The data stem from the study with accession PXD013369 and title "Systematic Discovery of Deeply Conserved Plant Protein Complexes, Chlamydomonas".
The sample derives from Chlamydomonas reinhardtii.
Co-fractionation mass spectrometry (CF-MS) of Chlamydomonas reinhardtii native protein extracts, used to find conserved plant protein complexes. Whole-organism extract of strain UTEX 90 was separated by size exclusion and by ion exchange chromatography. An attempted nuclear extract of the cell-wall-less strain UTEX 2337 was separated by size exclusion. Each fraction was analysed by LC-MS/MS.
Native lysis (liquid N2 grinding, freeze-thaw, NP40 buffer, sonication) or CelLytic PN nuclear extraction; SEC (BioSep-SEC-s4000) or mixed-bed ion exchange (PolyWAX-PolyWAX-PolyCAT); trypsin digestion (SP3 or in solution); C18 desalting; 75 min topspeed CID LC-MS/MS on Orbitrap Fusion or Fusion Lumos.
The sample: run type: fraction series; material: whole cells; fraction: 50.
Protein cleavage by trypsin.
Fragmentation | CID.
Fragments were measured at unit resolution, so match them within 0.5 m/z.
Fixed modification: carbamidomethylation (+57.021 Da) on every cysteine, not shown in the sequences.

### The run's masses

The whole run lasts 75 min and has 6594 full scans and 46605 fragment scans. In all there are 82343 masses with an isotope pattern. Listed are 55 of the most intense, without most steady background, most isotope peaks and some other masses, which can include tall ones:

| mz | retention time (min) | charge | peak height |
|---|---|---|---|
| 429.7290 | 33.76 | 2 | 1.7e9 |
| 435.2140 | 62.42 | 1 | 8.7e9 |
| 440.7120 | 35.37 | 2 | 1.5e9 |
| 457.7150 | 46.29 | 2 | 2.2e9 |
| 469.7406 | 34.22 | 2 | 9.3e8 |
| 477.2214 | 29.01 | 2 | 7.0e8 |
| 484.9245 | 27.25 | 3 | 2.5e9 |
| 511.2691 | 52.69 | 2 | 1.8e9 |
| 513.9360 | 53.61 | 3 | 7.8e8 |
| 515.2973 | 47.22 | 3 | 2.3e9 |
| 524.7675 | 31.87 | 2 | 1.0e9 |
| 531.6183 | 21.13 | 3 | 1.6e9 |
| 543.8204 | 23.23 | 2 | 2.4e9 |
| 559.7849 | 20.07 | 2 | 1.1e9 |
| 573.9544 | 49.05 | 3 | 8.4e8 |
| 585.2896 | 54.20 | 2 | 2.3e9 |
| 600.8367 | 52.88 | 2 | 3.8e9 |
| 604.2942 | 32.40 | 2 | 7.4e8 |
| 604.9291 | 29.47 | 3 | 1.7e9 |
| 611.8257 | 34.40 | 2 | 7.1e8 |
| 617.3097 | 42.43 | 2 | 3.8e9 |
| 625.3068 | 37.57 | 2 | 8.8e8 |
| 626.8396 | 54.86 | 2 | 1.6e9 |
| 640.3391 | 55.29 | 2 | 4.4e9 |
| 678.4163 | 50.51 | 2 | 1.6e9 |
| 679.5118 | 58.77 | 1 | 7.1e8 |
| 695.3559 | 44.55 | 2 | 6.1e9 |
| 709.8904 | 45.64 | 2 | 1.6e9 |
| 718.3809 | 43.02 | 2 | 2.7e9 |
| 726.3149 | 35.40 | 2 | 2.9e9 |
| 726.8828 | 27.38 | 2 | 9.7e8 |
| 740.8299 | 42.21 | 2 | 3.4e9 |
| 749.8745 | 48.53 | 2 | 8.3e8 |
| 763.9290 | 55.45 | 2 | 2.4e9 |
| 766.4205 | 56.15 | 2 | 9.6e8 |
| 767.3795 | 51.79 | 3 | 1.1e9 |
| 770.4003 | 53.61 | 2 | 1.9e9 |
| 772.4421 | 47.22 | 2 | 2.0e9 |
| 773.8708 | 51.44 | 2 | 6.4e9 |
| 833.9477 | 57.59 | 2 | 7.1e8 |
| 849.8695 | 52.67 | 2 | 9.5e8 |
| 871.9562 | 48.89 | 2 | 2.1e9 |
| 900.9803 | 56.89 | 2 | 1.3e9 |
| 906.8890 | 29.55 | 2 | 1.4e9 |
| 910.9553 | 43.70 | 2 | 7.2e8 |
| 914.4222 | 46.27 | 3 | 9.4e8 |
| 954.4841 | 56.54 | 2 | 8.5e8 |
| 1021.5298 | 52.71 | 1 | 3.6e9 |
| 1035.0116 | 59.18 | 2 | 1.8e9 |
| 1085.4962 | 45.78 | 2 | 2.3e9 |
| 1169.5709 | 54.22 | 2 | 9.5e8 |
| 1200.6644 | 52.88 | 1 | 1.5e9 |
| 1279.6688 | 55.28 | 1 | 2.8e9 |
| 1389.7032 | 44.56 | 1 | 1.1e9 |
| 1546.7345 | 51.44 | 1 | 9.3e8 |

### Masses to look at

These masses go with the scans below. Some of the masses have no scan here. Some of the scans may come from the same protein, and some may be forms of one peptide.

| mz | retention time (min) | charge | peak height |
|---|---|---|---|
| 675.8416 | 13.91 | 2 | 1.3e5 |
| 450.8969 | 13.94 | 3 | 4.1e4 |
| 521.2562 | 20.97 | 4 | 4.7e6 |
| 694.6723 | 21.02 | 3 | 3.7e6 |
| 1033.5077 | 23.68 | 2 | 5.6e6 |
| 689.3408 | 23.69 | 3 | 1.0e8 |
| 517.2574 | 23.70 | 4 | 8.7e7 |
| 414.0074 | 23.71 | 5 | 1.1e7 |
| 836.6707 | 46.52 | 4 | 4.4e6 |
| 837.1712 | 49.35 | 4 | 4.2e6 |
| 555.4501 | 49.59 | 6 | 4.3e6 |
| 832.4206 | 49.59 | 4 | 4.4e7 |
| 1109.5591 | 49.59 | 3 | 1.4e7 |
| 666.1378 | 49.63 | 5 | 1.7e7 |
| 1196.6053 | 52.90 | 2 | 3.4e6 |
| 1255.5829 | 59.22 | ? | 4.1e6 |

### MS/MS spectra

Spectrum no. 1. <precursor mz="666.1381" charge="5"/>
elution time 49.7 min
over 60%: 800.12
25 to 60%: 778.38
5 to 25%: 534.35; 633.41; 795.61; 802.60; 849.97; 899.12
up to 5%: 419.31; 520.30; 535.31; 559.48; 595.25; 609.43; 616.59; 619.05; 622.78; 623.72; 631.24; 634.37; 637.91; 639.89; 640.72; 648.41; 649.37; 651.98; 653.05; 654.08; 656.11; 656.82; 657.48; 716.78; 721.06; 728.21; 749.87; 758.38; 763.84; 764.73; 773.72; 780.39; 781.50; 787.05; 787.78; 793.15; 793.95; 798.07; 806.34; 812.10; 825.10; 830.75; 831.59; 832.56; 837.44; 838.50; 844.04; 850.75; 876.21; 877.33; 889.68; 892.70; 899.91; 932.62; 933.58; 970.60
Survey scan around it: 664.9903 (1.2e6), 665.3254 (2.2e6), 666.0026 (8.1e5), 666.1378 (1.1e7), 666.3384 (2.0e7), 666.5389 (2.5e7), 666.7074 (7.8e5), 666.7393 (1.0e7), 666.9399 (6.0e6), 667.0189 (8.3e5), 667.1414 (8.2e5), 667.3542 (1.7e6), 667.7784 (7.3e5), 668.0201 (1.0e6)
Interpretation: MSGGDHLHSGTVVGKLEGEREVTLGFVDLMR, 0.99
From: Ribulose bisphosphate carboxylase large chain (rbcL, P00877)
Annotated peaks:
419.31 → y3
534.35 → y4
535.31 → y4+i
633.41 → y5
634.37 → y5+i
802.60 → y22(3+) or y14-H2O(2+)
837.44 → y7
838.50 → y7+i
849.97 → b25(3+)
876.21 → y15(2+)
899.12 → b26(3+)

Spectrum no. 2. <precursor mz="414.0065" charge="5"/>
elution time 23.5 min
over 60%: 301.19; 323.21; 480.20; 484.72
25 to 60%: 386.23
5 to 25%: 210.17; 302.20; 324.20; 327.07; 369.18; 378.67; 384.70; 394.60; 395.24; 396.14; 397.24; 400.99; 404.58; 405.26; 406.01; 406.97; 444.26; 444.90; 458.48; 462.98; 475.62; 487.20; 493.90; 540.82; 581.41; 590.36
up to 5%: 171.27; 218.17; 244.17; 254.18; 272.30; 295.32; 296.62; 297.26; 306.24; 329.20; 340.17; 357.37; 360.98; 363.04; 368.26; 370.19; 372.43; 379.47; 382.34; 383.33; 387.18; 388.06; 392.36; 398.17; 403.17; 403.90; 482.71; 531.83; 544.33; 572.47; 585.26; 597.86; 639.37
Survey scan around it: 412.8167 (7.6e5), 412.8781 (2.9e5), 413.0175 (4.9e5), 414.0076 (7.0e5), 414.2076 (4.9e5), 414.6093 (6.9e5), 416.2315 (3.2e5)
Interpretation: MSGGDHLHSGTVVGKLEGER, 0.95
From: Ribulose bisphosphate carboxylase large chain (rbcL, P00877)
Annotated peaks:
444.26 → y8(2+)
540.82 → b11(2+)
544.33 → y10(2+)
590.36 → b12(2+)

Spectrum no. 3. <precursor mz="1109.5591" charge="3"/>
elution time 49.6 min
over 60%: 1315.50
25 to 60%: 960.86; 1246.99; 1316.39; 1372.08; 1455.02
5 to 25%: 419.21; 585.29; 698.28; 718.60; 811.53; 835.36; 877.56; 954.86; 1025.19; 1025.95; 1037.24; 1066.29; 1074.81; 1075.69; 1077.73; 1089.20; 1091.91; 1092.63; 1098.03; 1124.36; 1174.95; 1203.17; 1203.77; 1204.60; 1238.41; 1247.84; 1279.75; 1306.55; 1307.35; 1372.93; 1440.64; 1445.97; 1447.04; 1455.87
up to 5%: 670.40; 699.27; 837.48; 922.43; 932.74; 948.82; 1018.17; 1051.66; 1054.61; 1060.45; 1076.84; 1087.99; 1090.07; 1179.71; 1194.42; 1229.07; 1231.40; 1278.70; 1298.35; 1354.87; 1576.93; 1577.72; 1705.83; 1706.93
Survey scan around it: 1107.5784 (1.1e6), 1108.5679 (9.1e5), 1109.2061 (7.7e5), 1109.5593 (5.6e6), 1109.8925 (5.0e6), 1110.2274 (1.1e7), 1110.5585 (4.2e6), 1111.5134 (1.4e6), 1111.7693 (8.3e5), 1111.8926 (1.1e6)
Interpretation: MSGGDHLHSGTVVGKLEGEREVTLGFVDLMR, 0.99
From: Ribulose bisphosphate carboxylase large chain (rbcL, P00877)
Annotated peaks:
419.21 → y3
585.29 → b6
698.28 → b7
699.27 → b7+i
718.60 → y12(2+)
811.53 → y14(2+)
835.36 → b8
837.48 → y7
922.43 → b9
960.86 → y26(3+)
1025.19 → y18(2+)
1037.24 → y29(3+)
1074.81 → y19(2+)
1089.20 → b21(2+)
1124.36 → y20(2+)
1174.95 → y21(2+)
1179.71 → b12
1203.17 → y22(2+)
1246.99 → y23(2+)
1278.70 → b13
1279.75 → y11
1306.55 → y24-H2O(2+) or y24-NH3(2+)
1315.50 → y24(2+)
1372.08 → y25(2+)
1445.97 → b28-H2O(2+)
1455.02 → b28(2+)
1705.83 → b17
1706.93 → b17+i

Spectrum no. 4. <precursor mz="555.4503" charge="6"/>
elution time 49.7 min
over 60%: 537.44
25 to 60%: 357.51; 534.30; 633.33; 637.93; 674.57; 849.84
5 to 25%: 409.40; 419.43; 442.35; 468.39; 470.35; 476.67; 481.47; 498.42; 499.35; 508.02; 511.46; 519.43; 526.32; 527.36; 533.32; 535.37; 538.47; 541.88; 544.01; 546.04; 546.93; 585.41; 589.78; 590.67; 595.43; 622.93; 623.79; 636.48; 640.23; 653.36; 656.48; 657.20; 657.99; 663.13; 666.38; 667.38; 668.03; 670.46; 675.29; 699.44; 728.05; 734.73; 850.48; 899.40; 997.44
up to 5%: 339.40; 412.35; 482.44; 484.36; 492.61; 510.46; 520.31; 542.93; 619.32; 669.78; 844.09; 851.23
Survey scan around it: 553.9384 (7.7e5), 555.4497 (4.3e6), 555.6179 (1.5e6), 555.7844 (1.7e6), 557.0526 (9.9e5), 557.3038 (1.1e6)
Interpretation: MSGGDHLHSGTVVGKLEGEREVTLGFVDLMR selected as M+1, 0.30
From: Ribulose bisphosphate carboxylase large chain (rbcL, P00877), if the peptide is right
Annotated peaks:
419.43 → y3 or y7(2+)
526.32 → y9(2+) or b16(3+)
534.30 → y4
535.37 → y4+i
585.41 → b6
590.67 → b12(2+)
633.33 → y5
640.23 → b13(2+) or y11(2+)

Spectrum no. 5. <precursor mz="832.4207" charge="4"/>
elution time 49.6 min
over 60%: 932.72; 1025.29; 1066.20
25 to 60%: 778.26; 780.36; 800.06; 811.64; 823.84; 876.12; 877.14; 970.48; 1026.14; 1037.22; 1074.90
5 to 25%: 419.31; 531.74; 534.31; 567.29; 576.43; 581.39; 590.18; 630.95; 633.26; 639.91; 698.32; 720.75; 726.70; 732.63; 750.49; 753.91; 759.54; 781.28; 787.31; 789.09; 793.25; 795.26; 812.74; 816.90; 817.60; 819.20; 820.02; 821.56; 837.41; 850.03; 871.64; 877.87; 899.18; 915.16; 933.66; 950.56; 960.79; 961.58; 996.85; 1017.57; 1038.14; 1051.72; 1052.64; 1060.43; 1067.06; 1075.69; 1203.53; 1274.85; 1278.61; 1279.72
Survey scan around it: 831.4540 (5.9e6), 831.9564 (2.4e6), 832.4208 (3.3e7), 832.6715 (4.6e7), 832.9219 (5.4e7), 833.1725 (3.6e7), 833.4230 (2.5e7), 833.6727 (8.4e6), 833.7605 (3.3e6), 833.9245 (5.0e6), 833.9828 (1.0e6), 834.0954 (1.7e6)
The same neutral mass as scan 1, in a different charge state and at about the same time. The peaks in common include that scan's y3, y4, y5, y7 and y15(2+).
Interpretation: MSGGDHLHSGTVVGKLEGEREVTLGFVDLMR, 0.99
From: Ribulose bisphosphate carboxylase large chain (rbcL, P00877)
Annotated peaks:
419.31 → y3
534.31 → y4
633.26 → y5
639.91 → b13(2+)
698.32 → b7
732.63 → b15(2+)
780.36 → y6
781.28 → y6+i
789.09 → b16(2+)
811.64 → y14(2+)
837.41 → y7
876.12 → y15(2+)
877.14 → y24(3+)
932.72 → y16(2+)
950.56 → y8
960.79 → y26(3+)
970.48 → b28(3+)
996.85 → y17(2+)
1025.29 → y18(2+)
1037.22 → y29(3+)
1051.72 → y9 or b30(3+)
1066.20 → y30(3+)
1074.90 → y19(2+)
1203.53 → y22(2+)
1278.61 → b13

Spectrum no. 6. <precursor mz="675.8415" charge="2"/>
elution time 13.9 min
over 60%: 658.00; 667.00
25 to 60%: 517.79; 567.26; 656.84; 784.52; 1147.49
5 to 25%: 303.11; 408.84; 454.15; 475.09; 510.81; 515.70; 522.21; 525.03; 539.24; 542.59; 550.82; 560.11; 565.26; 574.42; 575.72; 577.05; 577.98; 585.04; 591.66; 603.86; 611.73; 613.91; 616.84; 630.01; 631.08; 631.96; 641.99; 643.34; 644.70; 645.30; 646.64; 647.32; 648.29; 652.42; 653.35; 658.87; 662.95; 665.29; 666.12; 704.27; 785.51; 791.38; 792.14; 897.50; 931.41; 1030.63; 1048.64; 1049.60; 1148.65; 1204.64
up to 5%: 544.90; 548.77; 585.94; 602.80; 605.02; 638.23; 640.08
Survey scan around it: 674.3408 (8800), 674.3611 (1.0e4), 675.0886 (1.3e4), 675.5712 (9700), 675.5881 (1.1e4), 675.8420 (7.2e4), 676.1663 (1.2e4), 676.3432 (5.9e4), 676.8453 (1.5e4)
Interpretation: SGGDHLHSGTVVGK, 0.99
From: Ribulose bisphosphate carboxylase large chain (rbcL, P00877)
Annotated peaks:
303.11 → y3
454.15 → b5
517.79 → y10(2+)
539.24 → a6
567.26 → b6
574.42 → b12(2+)
602.80 → b13(2+)
603.86 → y12(2+)
647.32 → y7
648.29 → y7+i
667.00 → precursor-H2O(2+)
704.27 → b7
784.52 → y8
785.51 → y8+i
791.38 → b8
897.50 → y9
931.41 → b10-H2O
1147.49 → b12
1148.65 → b12+i
1204.64 → b13

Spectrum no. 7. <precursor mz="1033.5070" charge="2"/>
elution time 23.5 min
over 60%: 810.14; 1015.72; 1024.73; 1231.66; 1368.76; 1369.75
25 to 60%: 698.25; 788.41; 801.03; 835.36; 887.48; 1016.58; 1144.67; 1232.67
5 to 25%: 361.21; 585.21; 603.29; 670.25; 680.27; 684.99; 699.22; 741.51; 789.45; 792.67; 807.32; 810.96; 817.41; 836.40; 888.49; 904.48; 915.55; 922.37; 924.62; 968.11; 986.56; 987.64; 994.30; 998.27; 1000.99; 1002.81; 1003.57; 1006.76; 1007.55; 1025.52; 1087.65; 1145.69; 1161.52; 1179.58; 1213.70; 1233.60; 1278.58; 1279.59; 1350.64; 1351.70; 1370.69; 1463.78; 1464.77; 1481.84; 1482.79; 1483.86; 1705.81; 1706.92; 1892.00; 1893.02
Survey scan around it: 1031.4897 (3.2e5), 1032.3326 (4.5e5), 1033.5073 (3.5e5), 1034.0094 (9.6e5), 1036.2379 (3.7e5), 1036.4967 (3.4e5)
Against scan 3, this peptide measures about 1260.66 Da lighter. Recurring here: that scan's b6, b7, b8, b9, b12, b13 and b17. Moved by the same mass, divided by the ion's charge: that scan's y24(2+) to 684.99 (y13(2+) here), y25(2+) to 741.51 (y14(2+) here).
Interpretation: MSGGDHLHSGTVVGKLEGER, 0.99
From: Ribulose bisphosphate carboxylase large chain (rbcL, P00877)
Annotated peaks:
361.21 → y3
585.21 → b6
603.29 → y5
670.25 → a7
680.27 → b7-H2O
684.99 → y13(2+)
698.25 → b7
699.22 → b7+i
741.51 → y14(2+)
788.41 → y7
789.45 → y7+i
801.03 → y15-H2O(2+)
807.32 → a8
810.14 → y15(2+)
817.41 → b8-H2O
835.36 → b8
836.40 → b8+i
887.48 → y8
888.49 → y8+i
904.48 → b9-H2O
915.55 → y18-H2O(2+)
922.37 → b9
924.62 → y18(2+)
968.11 → y19(2+)
986.56 → y9
987.64 → y9+i
1024.73 → precursor-H2O(2+)
1087.65 → y10
1144.67 → y11
1145.69 → y11+i
1161.52 → b12-H2O
1179.58 → b12
1213.70 → y12-H2O
1231.66 → y12
1232.67 → y12+i
1278.58 → b13
1279.59 → b13+i
1350.64 → y13-H2O
1368.76 → y13
1369.75 → y13+i
1463.78 → b15 or y14-H2O
1464.77 → y14-NH3
1481.84 → y14
1482.79 → y14+i
1705.81 → b17
1706.92 → b17+i
1892.00 → b19
1893.02 → b19+i

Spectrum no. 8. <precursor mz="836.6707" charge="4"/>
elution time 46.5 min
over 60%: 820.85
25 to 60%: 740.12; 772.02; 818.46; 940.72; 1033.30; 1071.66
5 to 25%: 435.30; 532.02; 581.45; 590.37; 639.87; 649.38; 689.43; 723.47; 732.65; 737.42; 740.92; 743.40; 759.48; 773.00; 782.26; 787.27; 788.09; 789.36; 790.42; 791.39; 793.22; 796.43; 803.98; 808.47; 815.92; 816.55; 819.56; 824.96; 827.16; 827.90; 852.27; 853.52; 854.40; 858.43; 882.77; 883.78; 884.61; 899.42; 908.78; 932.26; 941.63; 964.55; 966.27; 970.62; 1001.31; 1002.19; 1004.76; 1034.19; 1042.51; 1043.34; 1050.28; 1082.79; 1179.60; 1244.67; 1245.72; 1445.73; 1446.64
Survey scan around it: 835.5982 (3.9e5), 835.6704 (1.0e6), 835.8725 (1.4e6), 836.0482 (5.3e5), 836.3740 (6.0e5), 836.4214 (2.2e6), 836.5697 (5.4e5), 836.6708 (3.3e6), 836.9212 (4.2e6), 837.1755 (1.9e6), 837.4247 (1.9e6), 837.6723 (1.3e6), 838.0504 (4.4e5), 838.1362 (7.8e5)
Interpretation: MSGGDHLHSGTVVGKLEGEREVTLGFVDLM[Oxidation]R selected as M+1, 0.99
From: Ribulose bisphosphate carboxylase large chain (rbcL, P00877)
Annotated peaks:
435.30 → y3
590.37 → b12(2+)
639.87 → b13(2+)
649.38 → y5
723.47 → b15-H2O(2+)
732.65 → b15(2+)
759.48 → b22(3+)
793.22 → b23(3+)
796.43 → y6
853.52 → y7 or b17(2+)
882.77 → y24(3+)
940.72 → y16(2+)
966.27 → y8 or y26(3+)
1004.76 → y17(2+)
1033.30 → y18(2+)
1042.51 → y29(3+)
1082.79 → y19(2+)
1179.60 → b12
1245.72 → b24(2+) or y23-H2O(2+)
1446.64 → b15-NH3

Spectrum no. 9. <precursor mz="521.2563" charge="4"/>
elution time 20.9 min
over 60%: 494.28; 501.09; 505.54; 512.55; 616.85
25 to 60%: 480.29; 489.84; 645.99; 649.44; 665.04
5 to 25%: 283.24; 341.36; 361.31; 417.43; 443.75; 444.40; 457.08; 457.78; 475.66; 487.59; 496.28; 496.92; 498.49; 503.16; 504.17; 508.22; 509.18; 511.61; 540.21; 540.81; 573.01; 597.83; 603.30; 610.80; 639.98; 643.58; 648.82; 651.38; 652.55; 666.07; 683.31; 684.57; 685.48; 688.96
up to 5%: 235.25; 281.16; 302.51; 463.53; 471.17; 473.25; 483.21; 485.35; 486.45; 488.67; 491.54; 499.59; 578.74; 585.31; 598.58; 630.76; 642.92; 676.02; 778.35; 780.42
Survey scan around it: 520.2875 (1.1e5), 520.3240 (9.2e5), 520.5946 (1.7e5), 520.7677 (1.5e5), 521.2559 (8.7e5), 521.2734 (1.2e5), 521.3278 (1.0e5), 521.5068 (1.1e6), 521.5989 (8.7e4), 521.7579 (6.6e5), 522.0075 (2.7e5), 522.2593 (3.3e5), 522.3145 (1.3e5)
Interpretation: M[Oxidation]SGGDHLHSGTVVGKLEGER, 0.98
From: Ribulose bisphosphate carboxylase large chain (rbcL, P00877)
Annotated peaks:
361.31 → y3
444.40 → y8(2+)
457.08 → y13(3+)
494.28 → b15(3+) or y9(2+)
498.49 → b10(2+)
585.31 → y5-H2O
603.30 → y5
645.99 → y19(3+)

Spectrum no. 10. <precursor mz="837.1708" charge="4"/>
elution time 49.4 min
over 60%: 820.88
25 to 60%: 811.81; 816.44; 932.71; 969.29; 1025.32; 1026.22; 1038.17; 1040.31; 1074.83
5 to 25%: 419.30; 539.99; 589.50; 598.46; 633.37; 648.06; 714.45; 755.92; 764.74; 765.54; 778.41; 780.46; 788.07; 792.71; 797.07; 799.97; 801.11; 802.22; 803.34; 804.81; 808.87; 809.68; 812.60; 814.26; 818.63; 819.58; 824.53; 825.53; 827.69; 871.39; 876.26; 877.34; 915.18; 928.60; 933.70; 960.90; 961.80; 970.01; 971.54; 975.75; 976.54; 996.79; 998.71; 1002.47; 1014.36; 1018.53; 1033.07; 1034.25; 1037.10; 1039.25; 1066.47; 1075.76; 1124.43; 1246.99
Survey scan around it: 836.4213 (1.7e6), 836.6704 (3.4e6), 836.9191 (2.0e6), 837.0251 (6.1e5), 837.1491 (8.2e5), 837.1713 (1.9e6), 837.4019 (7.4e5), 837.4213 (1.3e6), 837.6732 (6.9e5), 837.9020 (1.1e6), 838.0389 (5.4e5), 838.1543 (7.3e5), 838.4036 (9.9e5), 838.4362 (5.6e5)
Interpretation: M[Oxidation]SGGDHLHSGTVVGKLEGEREVTLGFVDLMR selected as M+3, 0.98
From: Ribulose bisphosphate carboxylase large chain (rbcL, P00877)
Annotated peaks:
419.30 → y3
598.46 → b12(2+)
633.37 → y5
648.06 → b13(2+)
714.45 → b7
780.46 → y6
788.07 → b16-H2O(2+)
797.07 → b16(2+)
811.81 → y14(2+)
876.26 → y15(2+)
877.34 → y24(3+)
932.71 → y16(2+)
975.75 → b28(3+)
996.79 → y17(2+)
1025.32 → y18(2+)
1037.10 → y29(3+)
1074.83 → y19(2+)
1124.43 → y20(2+)
1246.99 → y23(2+)

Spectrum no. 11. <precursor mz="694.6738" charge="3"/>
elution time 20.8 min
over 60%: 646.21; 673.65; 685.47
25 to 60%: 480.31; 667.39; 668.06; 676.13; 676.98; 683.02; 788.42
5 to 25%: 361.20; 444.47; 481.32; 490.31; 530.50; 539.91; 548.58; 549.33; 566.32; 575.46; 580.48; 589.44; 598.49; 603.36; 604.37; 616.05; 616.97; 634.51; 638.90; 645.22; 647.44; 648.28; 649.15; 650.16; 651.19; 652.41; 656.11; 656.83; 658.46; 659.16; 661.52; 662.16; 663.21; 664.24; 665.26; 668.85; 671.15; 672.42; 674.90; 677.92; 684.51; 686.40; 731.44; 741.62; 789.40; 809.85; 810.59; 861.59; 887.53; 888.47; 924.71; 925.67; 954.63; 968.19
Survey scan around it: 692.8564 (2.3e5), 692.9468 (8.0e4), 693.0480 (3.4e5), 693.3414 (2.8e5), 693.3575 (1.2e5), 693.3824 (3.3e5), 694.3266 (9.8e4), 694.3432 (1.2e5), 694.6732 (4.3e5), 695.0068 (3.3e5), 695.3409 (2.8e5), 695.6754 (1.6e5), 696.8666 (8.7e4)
Same neutral mass as scan 9, at another charge and at about the same time. Recurring here: scan 9's y3, y5 and y8(2+).
Interpretation: M[Oxidation]SGGDHLHSGTVVGKLEGER, 0.99
From: Ribulose bisphosphate carboxylase large chain (rbcL, P00877)
Annotated peaks:
361.20 → y3
444.47 → y8(2+)
490.31 → y4
589.44 → b12-H2O(2+)
598.49 → b12(2+)
603.36 → y5
604.37 → y5+i
667.39 → b14-H2O(2+)
676.13 → b14(2+) or y13-H2O(2+)
731.44 → y6
741.62 → y14(2+)
788.42 → y7
789.40 → y7+i
861.59 → b17(2+)
887.53 → y8
888.47 → y8+i
924.71 → y18(2+)
954.63 → b19(2+)
968.19 → y19(2+)

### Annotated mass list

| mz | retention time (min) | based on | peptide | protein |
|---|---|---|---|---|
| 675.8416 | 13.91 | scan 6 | SGGDHLHSGTVVGK | rbcL |
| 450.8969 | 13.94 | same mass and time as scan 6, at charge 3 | SGGDHLHSGTVVGK | rbcL |
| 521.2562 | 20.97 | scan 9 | M[Oxidation]SGGDHLHSGTVVGKLEGER | rbcL |
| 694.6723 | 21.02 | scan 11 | M[Oxidation]SGGDHLHSGTVVGKLEGER | rbcL |
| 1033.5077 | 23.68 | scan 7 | MSGGDHLHSGTVVGKLEGER | rbcL |
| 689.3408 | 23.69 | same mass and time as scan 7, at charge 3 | MSGGDHLHSGTVVGKLEGER | rbcL |
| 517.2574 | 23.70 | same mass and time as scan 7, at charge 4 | MSGGDHLHSGTVVGKLEGER | rbcL |
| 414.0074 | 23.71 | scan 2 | MSGGDHLHSGTVVGKLEGER | rbcL |
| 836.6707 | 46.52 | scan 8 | MSGGDHLHSGTVVGKLEGEREVTLGFVDLM[Oxidation]R selected as M+1 | rbcL |
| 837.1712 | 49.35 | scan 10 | M[Oxidation]SGGDHLHSGTVVGKLEGEREVTLGFVDLMR selected as M+3 | rbcL |
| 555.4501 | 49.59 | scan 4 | MSGGDHLHSGTVVGKLEGEREVTLGFVDLMR selected as M+1 (only a guess) | rbcL, if the peptide is right |
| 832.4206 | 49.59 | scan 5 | MSGGDHLHSGTVVGKLEGEREVTLGFVDLMR | rbcL |
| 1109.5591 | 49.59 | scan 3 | MSGGDHLHSGTVVGKLEGEREVTLGFVDLMR | rbcL |
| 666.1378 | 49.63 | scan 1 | MSGGDHLHSGTVVGKLEGEREVTLGFVDLMR | rbcL |
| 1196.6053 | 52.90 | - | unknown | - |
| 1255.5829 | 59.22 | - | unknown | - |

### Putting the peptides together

- Scans 1, 2, 3, 5, 6, 7, 8, 9, 10 and 11: 3 peptides of Ribulose bisphosphate carboxylase large chain (rbcL, P00877). These scans cover residues 320-350 of its 475 residues. Scan 4 may belong here too.